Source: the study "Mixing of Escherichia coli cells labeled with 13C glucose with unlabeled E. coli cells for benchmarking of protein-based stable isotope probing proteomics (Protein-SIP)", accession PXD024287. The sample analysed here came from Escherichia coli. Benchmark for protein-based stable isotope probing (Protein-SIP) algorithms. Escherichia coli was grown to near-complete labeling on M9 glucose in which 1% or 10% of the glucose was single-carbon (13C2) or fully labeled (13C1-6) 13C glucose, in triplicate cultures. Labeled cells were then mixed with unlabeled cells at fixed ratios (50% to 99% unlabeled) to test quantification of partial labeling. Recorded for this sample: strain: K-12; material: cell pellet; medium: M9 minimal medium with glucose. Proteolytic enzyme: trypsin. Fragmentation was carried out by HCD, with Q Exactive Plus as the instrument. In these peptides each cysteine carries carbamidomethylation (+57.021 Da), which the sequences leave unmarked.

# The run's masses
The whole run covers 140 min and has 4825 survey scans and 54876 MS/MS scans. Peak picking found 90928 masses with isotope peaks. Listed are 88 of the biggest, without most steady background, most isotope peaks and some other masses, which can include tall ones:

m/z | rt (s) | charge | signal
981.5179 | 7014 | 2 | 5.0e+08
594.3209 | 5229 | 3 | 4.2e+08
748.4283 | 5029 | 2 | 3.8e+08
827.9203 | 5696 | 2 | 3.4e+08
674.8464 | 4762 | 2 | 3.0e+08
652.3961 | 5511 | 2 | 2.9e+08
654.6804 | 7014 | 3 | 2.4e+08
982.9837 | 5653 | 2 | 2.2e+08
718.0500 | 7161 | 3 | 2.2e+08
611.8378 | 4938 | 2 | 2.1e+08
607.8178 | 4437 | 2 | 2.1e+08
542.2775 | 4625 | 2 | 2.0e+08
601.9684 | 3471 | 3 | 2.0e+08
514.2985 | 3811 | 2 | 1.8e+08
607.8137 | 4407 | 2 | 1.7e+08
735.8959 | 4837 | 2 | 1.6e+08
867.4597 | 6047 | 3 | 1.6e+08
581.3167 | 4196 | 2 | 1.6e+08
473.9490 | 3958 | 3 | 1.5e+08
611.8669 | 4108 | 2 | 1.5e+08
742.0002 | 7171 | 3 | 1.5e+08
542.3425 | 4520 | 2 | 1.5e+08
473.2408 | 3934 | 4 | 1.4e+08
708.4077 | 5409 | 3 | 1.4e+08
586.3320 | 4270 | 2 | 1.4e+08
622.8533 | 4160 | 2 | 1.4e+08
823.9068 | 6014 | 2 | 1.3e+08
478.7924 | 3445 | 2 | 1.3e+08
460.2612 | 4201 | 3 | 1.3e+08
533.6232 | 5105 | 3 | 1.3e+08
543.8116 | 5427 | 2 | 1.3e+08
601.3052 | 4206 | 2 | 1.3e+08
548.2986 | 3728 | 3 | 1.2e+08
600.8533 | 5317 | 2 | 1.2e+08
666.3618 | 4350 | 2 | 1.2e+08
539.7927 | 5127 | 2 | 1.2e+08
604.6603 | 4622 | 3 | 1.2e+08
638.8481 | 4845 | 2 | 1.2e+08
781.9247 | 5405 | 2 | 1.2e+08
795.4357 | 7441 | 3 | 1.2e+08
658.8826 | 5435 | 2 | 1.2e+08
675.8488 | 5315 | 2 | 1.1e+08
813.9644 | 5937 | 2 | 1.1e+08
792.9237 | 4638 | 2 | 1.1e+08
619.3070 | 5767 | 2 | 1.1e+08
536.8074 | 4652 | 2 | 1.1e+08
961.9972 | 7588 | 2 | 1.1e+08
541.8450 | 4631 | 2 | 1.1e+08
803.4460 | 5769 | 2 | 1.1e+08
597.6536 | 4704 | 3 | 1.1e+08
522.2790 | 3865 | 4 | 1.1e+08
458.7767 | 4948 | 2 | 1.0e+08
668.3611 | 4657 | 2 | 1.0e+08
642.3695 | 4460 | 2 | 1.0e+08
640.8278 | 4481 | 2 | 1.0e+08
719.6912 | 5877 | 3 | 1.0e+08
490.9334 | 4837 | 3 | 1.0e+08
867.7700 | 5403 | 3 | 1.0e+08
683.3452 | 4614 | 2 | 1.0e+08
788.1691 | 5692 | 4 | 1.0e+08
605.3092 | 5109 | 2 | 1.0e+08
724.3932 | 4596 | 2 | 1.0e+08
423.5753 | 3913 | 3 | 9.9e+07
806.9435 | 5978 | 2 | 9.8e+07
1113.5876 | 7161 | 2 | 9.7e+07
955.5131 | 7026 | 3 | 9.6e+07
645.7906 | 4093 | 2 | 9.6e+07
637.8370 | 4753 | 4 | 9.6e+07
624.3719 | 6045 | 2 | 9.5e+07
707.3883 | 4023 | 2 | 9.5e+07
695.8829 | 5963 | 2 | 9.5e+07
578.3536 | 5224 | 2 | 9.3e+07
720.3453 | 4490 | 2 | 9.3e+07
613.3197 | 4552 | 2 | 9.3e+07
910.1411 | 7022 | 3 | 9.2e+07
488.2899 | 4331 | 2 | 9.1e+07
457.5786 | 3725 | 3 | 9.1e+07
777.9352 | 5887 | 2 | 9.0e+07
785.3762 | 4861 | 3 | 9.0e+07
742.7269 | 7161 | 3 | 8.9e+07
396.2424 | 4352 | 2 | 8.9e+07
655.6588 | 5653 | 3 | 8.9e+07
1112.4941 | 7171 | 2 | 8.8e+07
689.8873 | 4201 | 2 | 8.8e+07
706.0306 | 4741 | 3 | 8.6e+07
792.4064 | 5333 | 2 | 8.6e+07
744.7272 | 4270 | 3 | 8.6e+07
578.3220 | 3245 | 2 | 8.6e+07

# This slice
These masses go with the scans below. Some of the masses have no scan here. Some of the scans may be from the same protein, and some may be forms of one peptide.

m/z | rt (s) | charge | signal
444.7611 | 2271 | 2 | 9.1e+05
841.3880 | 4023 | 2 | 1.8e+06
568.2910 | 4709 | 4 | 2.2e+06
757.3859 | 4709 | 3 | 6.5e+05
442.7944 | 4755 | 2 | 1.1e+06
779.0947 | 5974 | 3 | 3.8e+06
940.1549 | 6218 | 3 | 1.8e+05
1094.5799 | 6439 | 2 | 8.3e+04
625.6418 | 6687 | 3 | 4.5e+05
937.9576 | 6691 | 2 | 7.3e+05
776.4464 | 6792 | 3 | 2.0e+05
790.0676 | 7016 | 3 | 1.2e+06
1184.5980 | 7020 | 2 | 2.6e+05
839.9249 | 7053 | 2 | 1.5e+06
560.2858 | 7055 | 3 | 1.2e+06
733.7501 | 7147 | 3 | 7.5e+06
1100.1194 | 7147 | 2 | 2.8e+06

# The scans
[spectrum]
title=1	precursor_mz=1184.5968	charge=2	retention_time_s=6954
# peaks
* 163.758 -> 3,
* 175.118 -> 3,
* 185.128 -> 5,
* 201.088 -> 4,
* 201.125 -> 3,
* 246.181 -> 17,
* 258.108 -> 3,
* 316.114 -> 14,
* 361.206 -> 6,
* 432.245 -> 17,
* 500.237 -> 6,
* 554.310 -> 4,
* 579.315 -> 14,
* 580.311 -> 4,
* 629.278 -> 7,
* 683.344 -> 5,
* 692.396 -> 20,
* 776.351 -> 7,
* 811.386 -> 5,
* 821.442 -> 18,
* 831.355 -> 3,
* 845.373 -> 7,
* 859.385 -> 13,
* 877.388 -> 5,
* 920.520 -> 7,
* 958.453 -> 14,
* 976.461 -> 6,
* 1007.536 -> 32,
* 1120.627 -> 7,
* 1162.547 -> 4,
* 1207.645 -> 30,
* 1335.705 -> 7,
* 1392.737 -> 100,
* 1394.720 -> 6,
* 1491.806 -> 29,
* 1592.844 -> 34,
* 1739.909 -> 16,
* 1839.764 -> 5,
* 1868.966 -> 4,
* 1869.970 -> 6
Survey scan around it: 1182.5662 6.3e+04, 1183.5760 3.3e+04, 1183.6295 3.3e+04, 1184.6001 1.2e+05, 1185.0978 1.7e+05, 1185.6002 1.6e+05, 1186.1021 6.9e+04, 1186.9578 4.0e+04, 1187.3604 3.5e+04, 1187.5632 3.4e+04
Likeliest peptide: LAEGEEFTVGQSISVELFADVK
Match probability: 99%
Protein: Large ribosomal subunit protein uL3 (rplC, P60440)
Identified fragments:
* 246.18 = y2+ +VK
* 361.21 = y3+ +D
* 432.25 = y4+ +A
* 579.32 = y5+ +F
* 692.40 = y6+ +L
* 821.44 = y7+ +E
* 920.52 = y8+ +V
* 1007.54 = y9+ +S
* 1120.63 = y10+ +I
* 1207.65 = y11+ +S
* 1335.71 = y12+ +Q
* 1392.74 = y13+ +G
* 1491.81 = y14+ +V
* 1592.84 = y15+ +T
* 1739.91 = y16+ +F
* 1868.97 = y17+ +E
* 185.13 = b2+ +LA
* 500.24 = b5+ +EGE
* 629.28 = b6+ +E
* 776.35 = b7+ +F
* 877.39 = b8+ +T
* 976.46 = b9+ +V
* 859.39 = b8-H2O+
* 958.45 = b9-H2O+
* 201.09 = internal AE
* 201.13 = internal TV
* 258.11 = internal AEG
* 316.11 = internal EGE
* 1869.97 = y17+ isotope

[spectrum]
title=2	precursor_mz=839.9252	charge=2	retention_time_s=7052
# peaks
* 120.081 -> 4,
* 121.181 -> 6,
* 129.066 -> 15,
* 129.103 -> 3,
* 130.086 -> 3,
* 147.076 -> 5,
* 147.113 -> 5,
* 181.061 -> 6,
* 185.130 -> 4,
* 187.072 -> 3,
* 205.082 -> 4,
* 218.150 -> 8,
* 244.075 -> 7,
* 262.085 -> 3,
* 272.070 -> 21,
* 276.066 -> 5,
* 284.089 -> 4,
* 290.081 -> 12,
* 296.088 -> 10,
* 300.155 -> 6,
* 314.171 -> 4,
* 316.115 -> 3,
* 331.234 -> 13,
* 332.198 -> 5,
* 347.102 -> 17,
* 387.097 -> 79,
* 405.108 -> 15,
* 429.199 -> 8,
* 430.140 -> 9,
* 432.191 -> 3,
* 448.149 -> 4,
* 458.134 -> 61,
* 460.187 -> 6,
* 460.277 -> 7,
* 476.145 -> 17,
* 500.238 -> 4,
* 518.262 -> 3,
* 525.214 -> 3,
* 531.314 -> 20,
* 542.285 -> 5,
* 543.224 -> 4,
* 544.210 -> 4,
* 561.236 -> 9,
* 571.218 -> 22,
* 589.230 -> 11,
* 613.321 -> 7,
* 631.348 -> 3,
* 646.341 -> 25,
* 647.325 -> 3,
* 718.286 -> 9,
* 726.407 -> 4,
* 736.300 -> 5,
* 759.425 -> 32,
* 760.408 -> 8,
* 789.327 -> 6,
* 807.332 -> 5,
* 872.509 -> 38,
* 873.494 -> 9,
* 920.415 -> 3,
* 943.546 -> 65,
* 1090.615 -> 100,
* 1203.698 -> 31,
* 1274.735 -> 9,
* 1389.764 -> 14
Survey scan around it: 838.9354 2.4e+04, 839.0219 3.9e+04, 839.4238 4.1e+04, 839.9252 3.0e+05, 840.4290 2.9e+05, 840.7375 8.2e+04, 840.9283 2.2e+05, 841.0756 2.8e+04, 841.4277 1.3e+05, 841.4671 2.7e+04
Likeliest peptide: ECDALFALLDAELAK
Match probability: 99%
Protein: Glutathione S-transferase GstB (gstB, P0ACA7)
Identified fragments:
* 147.11 = y1+ +K
* 218.15 = y2+ +A
* 331.23 = y3+ +L
* 460.28 = y4+ +E
* 531.31 = y5+ +A
* 646.34 = y6+ +D
* 759.43 = y7+ +L
* 872.51 = y8+ +L
* 943.55 = y9+ +A
* 1090.62 = y10+ +F
* 1203.70 = y11+ +L
* 1274.74 = y12+ +A
* 1389.76 = y13+ +D
* 290.08 = b2+ +EC
* 405.11 = b3+ +D
* 476.15 = b4+ +A
* 589.23 = b5+ +L
* 736.30 = b6+ +F
* 807.33 = b7+ +A
* 920.42 = b8+ +L
* 129.10 = y1-H2O+
* 130.09 = y1-NH3+
* 272.07 = b2-H2O+
* 387.10 = b3-H2O+
* 458.13 = b4-H2O+
* 571.22 = b5-H2O+
* 718.29 = b6-H2O+
* 789.33 = b7-H2O+
* 262.09 = a2+
* 448.15 = a4+
* 561.24 = a5+
* 185.13 = internal AL
* 187.07 = internal DA
* 276.07 = internal CD
* 300.16 = internal DAL
* 314.17 = internal AEL
* 316.12 = internal DAE
* 332.20 = internal ALF
* 347.10 = internal CDA
* 429.20 = internal LDAE
* 460.19 = internal CDAL
* 120.08 = imm. F

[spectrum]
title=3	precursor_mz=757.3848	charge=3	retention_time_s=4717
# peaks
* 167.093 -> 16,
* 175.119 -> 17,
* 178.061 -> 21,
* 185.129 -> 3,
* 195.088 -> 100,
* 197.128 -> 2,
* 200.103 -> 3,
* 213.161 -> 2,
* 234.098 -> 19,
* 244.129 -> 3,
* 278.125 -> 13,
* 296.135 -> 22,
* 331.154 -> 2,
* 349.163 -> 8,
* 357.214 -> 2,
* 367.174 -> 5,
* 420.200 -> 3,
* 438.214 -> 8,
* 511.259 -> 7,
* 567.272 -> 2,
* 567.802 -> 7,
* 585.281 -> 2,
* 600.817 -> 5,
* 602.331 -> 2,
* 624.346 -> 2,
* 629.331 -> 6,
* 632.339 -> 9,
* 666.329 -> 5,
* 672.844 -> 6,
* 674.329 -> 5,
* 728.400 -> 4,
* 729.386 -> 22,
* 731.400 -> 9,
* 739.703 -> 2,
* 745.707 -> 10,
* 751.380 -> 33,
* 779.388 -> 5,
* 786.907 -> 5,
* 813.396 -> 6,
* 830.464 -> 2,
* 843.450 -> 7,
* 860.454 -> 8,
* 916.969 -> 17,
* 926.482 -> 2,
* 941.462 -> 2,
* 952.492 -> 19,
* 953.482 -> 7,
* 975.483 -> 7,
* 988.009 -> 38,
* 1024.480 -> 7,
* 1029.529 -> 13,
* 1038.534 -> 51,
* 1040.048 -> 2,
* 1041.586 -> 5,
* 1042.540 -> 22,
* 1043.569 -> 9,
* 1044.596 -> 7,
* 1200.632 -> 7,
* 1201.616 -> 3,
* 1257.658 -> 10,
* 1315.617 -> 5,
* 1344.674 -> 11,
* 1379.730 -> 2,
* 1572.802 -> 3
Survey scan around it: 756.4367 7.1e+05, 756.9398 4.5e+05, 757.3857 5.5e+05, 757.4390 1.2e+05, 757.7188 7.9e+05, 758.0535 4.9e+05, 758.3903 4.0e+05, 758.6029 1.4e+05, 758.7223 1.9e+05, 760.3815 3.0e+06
Likeliest peptide: GHTAAFIDLSGPKDEVSAALDR
Match probability: 99%
Protein: dCTP deaminase (dcd, P63902)
Identified fragments:
* 175.12 = y1+ +R
* 632.34 = y6+
* 731.40 = y7+ +V
* 860.45 = y8+ +E
* 975.48 = y9+ +D
* 1200.63 = y11+ +PK
* 600.82 = y11++
* 1257.66 = y12+ +G
* 629.33 = y12++
* 1344.67 = y13+ +S
* 672.84 = y13++
* 729.39 = y14++ +L
* 1572.80 = y15+ +D
* 786.91 = y15++
* 843.45 = y16++ +I
* 916.97 = y17++ +F
* 952.49 = y18++ +A
* 988.01 = y19++ +A
* 1038.53 = y20++ +T
* 195.09 = b2+ +GH
* 296.14 = b3+ +T
* 367.17 = b4+ +A
* 438.21 = b5+ +A
* 585.28 = b6+ +F
* 813.40 = b8+ +ID
* 926.48 = b9+ +L
* 1029.53 = y20-H2O++
* 278.13 = b3-H2O+
* 349.16 = b4-H2O+
* 420.20 = b5-H2O+
* 567.27 = b6-H2O+
* 167.09 = a2+
* 751.38 = precursor-H2O+++
* 185.13 = internal AL
* 244.13 = internal KD

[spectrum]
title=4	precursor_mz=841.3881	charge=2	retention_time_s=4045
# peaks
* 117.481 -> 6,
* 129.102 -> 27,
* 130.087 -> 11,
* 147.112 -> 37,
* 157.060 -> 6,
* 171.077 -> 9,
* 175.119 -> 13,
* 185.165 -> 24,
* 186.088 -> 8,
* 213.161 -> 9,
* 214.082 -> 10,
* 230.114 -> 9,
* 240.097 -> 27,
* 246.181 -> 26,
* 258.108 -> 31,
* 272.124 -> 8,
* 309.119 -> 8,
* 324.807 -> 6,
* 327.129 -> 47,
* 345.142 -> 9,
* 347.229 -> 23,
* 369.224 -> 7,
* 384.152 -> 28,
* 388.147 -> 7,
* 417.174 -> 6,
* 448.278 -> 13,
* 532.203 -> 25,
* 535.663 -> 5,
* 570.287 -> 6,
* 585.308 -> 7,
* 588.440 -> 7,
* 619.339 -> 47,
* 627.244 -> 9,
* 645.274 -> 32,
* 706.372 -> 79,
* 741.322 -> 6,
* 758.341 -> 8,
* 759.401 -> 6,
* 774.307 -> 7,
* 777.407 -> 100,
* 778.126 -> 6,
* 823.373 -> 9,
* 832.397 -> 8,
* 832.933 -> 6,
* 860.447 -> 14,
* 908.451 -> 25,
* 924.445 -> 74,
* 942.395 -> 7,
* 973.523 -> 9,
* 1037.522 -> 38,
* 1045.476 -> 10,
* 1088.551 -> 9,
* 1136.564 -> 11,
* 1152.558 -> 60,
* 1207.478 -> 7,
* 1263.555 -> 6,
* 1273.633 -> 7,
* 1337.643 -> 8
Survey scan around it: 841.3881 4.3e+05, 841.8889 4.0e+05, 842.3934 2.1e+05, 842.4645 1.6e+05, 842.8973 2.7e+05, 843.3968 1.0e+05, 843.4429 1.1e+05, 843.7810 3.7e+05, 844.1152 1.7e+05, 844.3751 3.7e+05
Likeliest peptide: unknown

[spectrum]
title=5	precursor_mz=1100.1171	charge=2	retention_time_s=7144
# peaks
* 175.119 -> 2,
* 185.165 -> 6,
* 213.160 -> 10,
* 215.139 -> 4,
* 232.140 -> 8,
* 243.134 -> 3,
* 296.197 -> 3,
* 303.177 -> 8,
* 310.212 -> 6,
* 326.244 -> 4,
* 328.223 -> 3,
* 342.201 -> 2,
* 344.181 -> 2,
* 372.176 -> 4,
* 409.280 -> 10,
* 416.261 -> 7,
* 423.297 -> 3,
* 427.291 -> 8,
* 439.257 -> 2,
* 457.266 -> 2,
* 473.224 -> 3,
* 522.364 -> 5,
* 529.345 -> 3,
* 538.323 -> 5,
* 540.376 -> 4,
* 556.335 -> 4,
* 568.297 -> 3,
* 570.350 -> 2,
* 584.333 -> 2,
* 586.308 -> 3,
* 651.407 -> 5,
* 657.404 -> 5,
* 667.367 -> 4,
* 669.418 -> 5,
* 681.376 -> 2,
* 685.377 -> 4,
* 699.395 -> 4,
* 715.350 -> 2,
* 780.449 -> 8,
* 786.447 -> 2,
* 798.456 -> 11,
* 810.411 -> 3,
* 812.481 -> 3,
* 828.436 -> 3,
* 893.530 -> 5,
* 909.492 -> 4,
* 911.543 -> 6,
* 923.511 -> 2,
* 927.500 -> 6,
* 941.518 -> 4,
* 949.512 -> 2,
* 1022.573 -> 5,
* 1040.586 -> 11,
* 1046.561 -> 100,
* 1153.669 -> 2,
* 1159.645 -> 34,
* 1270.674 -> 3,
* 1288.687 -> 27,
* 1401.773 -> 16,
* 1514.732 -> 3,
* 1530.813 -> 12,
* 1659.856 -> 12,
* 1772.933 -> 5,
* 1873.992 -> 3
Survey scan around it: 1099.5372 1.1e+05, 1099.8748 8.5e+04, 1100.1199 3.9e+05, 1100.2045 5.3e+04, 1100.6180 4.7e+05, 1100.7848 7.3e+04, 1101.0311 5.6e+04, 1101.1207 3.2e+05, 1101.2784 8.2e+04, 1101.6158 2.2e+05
Likeliest peptide: VLLTLEELELPYEQILAGR
Match probability: 99%
Protein: Glutathione S-transferase GstB (gstB, P0ACA7)
Identified fragments:
* 175.12 = y1+ +R
* 232.14 = y2+ +G
* 303.18 = y3+ +A
* 416.26 = y4+ +L
* 529.35 = y5+ +I
* 657.40 = y6+ +Q
* 786.45 = y7+ +E
* 949.51 = y8+ +Y
* 1046.56 = y9+ +P
* 1159.65 = y10+ +L
* 1288.69 = y11+ +E
* 1401.77 = y12+ +L
* 1530.81 = y13+ +E
* 1659.86 = y14+ +E
* 1772.93 = y15+ +L
* 1873.99 = y16+ +T
* 213.16 = b2+ +VL
* 326.24 = b3+ +L
* 427.29 = b4+ +T
* 540.38 = b5+ +L
* 669.42 = b6+ +E
* 798.46 = b7+ +E
* 911.54 = b8+ +L
* 1040.59 = b9+ +E
* 1153.67 = b10+ +L
* 1270.67 = y11-H2O+
* 409.28 = b4-H2O+
* 522.36 = b5-H2O+
* 651.41 = b6-H2O+
* 780.45 = b7-H2O+
* 893.53 = b8-H2O+
* 1022.57 = b9-H2O+
* 185.17 = a2+
* 215.14 = internal LT
* 243.13 = internal LE
* 310.21 = internal LLT-H2O
* 328.22 = internal LLT
* 344.18 = internal TLE
* 372.18 = internal LEE
* 457.27 = internal LTLE
* 473.22 = internal TLEE

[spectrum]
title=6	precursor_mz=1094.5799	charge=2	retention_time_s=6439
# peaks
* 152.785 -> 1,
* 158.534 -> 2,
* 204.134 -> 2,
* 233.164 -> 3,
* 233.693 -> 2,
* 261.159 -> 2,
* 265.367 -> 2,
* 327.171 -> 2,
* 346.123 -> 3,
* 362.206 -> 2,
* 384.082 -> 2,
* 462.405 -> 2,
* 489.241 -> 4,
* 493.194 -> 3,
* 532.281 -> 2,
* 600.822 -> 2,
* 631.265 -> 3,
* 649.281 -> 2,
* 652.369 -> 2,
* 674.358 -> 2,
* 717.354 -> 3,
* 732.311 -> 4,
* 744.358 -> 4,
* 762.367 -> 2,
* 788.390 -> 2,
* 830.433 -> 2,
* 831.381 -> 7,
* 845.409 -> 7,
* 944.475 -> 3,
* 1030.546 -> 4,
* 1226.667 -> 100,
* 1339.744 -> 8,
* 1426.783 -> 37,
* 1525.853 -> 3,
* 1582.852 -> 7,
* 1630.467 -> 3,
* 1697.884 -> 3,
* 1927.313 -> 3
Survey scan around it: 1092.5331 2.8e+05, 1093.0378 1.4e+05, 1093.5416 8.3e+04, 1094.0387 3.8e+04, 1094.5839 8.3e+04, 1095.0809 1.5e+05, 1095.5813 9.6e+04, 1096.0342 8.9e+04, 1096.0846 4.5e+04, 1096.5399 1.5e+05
Likeliest peptide: IFTEDGVSIPVTVIEVEANR
Match probability: 99%
Protein: Large ribosomal subunit protein uL3 (rplC, P60440)
Identified fragments:
* 489.24 = y4+
* 717.35 = y6+ +EV
* 830.43 = y7+ +I
* 1030.55 = y9+ +TV
* 1226.67 = y11+ +PV
* 1339.74 = y12+ +I
* 1426.78 = y13+ +S
* 1525.85 = y14+ +V
* 1697.88 = y16+ +DG
* 261.16 = b2+ +IF
* 362.21 = b3+ +T
* 762.37 = b7+
* 744.36 = b7-H2O+
* 831.38 = b8-H2O+
* 944.48 = b9-H2O+
* 233.16 = a2+
* 346.12 = internal TED
* 493.19 = internal FTED

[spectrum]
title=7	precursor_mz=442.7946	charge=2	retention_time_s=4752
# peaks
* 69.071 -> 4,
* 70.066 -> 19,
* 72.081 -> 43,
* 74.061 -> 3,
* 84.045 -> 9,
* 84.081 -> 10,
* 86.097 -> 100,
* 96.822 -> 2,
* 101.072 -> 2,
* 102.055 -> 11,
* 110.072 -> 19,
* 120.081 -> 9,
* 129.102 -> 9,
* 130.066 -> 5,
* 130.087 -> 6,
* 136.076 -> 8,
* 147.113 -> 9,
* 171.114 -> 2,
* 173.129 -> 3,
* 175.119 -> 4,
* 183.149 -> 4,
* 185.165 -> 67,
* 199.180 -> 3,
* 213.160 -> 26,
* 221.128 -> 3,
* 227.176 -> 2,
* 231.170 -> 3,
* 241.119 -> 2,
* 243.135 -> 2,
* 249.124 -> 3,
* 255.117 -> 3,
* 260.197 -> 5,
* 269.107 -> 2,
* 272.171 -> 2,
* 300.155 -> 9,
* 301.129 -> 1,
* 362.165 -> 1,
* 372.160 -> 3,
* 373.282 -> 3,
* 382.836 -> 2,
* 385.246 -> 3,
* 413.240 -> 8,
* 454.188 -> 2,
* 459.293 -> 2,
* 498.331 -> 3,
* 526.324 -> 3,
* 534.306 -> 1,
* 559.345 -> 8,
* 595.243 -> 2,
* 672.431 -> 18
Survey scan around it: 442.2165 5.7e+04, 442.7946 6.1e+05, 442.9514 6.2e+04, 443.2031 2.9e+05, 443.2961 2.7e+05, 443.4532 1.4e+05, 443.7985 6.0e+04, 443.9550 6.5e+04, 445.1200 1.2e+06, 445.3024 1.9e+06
Likeliest peptide: IVIGELLK
Match probability: 98%
Protein: Sugar phosphatase YbiV (ybiV, P75792)
Identified fragments:
* 147.11 = y1+ +K
* 260.20 = y2+ +L
* 373.28 = y3+ +L
* 559.35 = y5+ +GE
* 672.43 = y6+ +I
* 213.16 = b2+ +IV
* 129.10 = y1-H2O+
* 130.09 = y1-NH3+
* 185.17 = a2+
* 171.11 = internal IG
* 199.18 = internal LL-CO
* 227.18 = internal LL
* 243.14 = internal EL
* 300.16 = internal IGE
* 413.24 = internal IGEL
* 72.08 = imm. V
* 84.05 = imm. E-H2O
* 84.08 = imm. K-NH3
* 86.10 = imm. L/I
* 102.06 = imm. E

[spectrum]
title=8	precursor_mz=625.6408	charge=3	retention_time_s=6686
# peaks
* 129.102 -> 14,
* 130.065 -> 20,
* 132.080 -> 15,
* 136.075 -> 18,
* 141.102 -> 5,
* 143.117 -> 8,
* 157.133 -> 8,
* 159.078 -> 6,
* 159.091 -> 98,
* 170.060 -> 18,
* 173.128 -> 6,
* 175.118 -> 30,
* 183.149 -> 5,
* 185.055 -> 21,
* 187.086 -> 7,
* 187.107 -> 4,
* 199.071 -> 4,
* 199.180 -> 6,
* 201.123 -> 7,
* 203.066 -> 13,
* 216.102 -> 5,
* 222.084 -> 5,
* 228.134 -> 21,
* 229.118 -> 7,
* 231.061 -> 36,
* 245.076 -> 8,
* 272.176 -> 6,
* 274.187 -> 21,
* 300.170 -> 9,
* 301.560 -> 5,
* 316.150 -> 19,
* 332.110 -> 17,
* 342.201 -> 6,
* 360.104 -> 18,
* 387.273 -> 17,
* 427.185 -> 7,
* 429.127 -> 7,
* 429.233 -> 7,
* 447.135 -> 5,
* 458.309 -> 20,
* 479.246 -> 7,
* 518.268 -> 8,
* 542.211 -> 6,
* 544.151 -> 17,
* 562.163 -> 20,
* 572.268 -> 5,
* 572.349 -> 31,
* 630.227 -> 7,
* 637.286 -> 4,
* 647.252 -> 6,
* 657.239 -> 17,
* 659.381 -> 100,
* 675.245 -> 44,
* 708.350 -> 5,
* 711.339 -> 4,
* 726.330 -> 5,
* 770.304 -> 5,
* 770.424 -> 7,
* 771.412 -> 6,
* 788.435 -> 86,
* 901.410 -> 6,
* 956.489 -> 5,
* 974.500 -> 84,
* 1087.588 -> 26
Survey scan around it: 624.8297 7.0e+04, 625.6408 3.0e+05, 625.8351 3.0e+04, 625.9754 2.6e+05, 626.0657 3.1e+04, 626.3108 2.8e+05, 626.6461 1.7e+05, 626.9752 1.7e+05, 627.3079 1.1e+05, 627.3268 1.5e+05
Likeliest peptide: DDESDLILWESNAIVR
Match probability: 99%
Protein: Glutathione S-transferase GstB (gstB, P0ACA7)
Identified fragments:
* 175.12 = y1+ +R
* 274.19 = y2+ +V
* 387.27 = y3+ +I
* 458.31 = y4+ +A
* 572.35 = y5+ +N
* 659.38 = y6+ +S
* 788.44 = y7+ +E
* 974.50 = y8+ +W
* 1087.59 = y9+ +L
* 231.06 = b2+ +DD
* 360.10 = b3+ +E
* 447.14 = b4+ +S
* 562.16 = b5+ +D
* 675.25 = b6+ +L
* 901.41 = b8+ +IL
* 770.42 = y7-H2O+
* 956.49 = y8-H2O+
* 479.25 = y8-NH3++
* 429.13 = b4-H2O+
* 544.15 = b5-H2O+
* 657.24 = b6-H2O+
* 203.07 = a2+
* 332.11 = a3+
* 647.25 = a6+
* 201.12 = internal DL-CO
* 229.12 = internal DL
* 245.08 = internal DE
* 272.18 = internal LW-CO
* 300.17 = internal LW
* 316.15 = internal SDL
* 342.20 = internal DLI
* 429.23 = internal SDLI
* 159.09 = imm. W

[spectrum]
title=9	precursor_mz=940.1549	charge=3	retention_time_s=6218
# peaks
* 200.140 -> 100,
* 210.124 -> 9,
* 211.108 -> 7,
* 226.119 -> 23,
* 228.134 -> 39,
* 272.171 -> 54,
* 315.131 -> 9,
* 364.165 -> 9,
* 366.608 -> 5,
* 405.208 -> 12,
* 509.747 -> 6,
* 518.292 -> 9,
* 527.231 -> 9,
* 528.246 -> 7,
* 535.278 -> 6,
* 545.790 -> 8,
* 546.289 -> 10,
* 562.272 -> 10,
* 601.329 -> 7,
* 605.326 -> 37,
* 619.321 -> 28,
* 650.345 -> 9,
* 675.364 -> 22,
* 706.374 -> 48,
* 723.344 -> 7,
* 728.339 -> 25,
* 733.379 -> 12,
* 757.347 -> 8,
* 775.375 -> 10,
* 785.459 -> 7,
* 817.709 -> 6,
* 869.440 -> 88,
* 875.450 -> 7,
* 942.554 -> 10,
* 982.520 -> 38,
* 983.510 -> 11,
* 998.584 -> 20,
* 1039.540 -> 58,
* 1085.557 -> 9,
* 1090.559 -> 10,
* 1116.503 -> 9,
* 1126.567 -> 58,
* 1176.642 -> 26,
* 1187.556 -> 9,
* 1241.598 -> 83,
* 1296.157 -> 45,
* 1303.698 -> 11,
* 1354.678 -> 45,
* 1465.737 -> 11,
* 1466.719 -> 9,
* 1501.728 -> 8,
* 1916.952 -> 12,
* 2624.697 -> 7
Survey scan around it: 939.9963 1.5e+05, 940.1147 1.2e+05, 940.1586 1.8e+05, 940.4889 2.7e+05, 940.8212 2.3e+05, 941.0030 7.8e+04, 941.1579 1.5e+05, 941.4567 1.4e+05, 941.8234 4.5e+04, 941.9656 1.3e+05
Likeliest peptide: QVPQAQHISLTNFLDSGLYTSLTER
Match probability: 99%
Protein: PTS system mannitol-specific EIICBA component (mtlA, P00550)
Identified fragments:
* 405.21 = y3+ +TER
* 518.29 = y4+ +L
* 605.33 = y5+ +S
* 706.37 = y6+ +T
* 869.44 = y7+ +Y
* 982.52 = y8+ +L
* 1039.54 = y9+ +G
* 1126.57 = y10+ +S
* 1241.60 = y11+ +D
* 1354.68 = y12+ +L
* 1916.95 = y17+
* 1296.16 = y23++
* 228.13 = b2+ +QV
* 210.12 = b2-H2O+
* 211.11 = b2-NH3+
* 650.35 = b12-H2O++
* 200.14 = a2+
* 226.12 = internal PQ
* 562.27 = internal PQAQH

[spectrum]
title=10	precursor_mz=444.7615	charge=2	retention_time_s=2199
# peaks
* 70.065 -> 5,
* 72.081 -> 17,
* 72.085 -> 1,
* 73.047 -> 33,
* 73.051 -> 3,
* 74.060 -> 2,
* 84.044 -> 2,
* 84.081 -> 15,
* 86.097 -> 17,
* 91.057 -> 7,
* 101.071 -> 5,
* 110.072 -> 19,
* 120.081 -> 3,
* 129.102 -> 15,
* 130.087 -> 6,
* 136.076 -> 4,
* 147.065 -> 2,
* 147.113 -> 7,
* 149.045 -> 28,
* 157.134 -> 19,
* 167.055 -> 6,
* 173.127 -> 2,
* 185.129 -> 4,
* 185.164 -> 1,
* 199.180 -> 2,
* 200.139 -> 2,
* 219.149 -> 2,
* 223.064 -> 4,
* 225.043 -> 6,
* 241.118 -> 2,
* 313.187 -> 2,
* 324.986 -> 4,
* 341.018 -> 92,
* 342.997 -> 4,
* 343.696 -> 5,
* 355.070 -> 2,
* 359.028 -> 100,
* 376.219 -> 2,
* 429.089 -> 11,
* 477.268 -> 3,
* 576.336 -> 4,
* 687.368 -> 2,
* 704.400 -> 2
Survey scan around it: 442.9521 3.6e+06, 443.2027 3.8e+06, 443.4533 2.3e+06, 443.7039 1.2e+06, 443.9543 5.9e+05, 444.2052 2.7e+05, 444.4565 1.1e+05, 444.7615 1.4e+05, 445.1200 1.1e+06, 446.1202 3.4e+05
Likeliest peptide: AIQVTTGAK
Match probability: 99%
Protein: Large ribosomal subunit protein uL3 (rplC, P60440)
Identified fragments:
* 147.11 = y1+ +K
* 376.22 = y4+ +TGA
* 477.27 = y5+ +T
* 576.34 = y6+ +V
* 704.40 = y7+ +Q
* 185.13 = b2+ +AI
* 313.19 = b3+ +Q
* 129.10 = y1-H2O+
* 130.09 = y1-NH3+
* 200.14 = y2-H2O+
* 687.37 = y7-NH3+
* 343.70 = y7-H2O++
* 157.13 = a2+
* 72.08 = imm. V
* 74.06 = imm. T
* 84.04 = imm. Q-NH3
* 84.08 = imm. K-NH3
* 86.10 = imm. L/I
* 101.07 = imm. Q

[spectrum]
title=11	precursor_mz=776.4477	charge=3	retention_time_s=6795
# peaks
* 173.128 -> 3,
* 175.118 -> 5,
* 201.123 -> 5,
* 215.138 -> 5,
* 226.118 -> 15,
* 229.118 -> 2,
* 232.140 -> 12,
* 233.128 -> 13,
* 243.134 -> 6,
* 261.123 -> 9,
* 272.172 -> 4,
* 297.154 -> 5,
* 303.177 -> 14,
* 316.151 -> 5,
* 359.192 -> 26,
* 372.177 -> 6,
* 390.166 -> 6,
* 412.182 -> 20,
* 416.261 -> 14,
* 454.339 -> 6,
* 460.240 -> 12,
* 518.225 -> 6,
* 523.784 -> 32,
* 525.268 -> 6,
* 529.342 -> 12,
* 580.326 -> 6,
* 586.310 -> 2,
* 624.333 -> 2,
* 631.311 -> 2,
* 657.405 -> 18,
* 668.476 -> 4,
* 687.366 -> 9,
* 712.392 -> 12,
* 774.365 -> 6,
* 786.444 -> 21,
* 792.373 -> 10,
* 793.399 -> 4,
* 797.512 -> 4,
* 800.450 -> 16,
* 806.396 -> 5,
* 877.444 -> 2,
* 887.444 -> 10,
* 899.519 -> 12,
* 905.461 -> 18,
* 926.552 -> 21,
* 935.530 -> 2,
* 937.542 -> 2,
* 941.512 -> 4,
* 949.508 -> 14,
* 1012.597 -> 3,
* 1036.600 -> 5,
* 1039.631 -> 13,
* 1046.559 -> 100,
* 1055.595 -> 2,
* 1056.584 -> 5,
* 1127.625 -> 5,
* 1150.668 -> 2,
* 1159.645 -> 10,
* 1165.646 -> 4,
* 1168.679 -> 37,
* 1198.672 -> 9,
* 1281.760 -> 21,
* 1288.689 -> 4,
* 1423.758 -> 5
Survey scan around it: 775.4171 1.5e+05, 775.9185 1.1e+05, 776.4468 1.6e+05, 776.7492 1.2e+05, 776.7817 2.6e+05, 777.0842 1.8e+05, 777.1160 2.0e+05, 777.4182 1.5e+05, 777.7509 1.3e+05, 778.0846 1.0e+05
Compared with scan 5, the neutral mass is about 128.10 Da heavier. Recurring here: that scan's y4+, y5+, y6+, y7+, y8+, y9+, y10+ and y11+. Shifted by that mass: scan 5's b3+ to 454.34 (b4+ here), b5+ to 668.48 (b6+ here), b6+ to 797.51 (b7+ here), b7+ to 926.55 (b8+ here), b8+ to 1039.63 (b9+ here).
Likeliest peptide: KVLLTLEELELPYEQILAGR
Match probability: 99%
Protein: Glutathione S-transferase GstB (gstB, P0ACA7)
Identified fragments:
* 175.12 = y1+ +R
* 232.14 = y2+ +G
* 303.18 = y3+ +A
* 416.26 = y4+ +L
* 529.34 = y5+ +I
* 657.41 = y6+ +Q
* 786.44 = y7+ +E
* 949.51 = y8+ +Y
* 1046.56 = y9+ +P
* 523.78 = y9++
* 1159.65 = y10+ +L
* 580.33 = y10++
* 1288.69 = y11+ +E
* 454.34 = b4+
* 668.48 = b6+ +TL
* 797.51 = b7+ +E
* 926.55 = b8+ +E
* 1039.63 = b9+ +L
* 1168.68 = b10+ +E
* 1281.76 = b11+ +L
* 1150.67 = b10-H2O+
* 215.14 = internal LT
* 233.13 = internal PY-CO
* 243.13 = internal LE
* 261.12 = internal PY
* 372.18 = internal LEE
* 390.17 = internal PYE
* 518.23 = internal PYEQ
* 631.31 = internal PYEQI
Probable second peptide in the scan: VGTYEELIPQADLVINLTPDK (3+, m/z 776.75): y3+ 359.19, y4+ 460.24, y6+ 687.37, b7+ 792.37, y7+ 800.45, y8+ 899.52, b8+ 905.46, y9+ 1012.60, y10+ 1127.63, y11+ 1198.67

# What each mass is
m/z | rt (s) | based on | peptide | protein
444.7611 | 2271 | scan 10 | AIQVTTGAK | rplC
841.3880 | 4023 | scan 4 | not assigned | -
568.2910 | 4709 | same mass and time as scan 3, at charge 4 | GHTAAFIDLSGPKDEVSAALDR | dcd
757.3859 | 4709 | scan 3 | GHTAAFIDLSGPKDEVSAALDR | dcd
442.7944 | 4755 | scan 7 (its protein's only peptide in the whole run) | IVIGELLK | ybiV (rests on one peptide)
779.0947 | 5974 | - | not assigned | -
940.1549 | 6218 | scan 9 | QVPQAQHISLTNFLDSGLYTSLTER | mtlA
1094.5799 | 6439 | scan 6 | IFTEDGVSIPVTVIEVEANR | rplC
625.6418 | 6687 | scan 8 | DDESDLILWESNAIVR | gstB
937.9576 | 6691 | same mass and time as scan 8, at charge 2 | DDESDLILWESNAIVR | gstB
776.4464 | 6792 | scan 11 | KVLLTLEELELPYEQILAGR | gstB
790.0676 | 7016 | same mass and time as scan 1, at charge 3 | LAEGEEFTVGQSISVELFADVK | rplC
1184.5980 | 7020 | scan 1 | LAEGEEFTVGQSISVELFADVK | rplC
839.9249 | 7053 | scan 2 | ECDALFALLDAELAK | gstB
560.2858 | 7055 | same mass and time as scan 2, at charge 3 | ECDALFALLDAELAK | gstB
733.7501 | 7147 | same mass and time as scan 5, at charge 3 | VLLTLEELELPYEQILAGR | gstB
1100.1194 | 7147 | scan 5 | VLLTLEELELPYEQILAGR | gstB

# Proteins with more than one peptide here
- Scans 1, 6 and 10: 3 peptides of Large ribosomal subunit protein uL3 (rplC, P60440). These scans cover residues 14-33, 47-55 and 84-105 of its 209 residues.
- Scans 2, 5, 8 and 11: 4 peptides of Glutathione S-transferase GstB (gstB, P0ACA7). These scans cover residues 15-34, 58-73 and 136-150 of its 208 residues.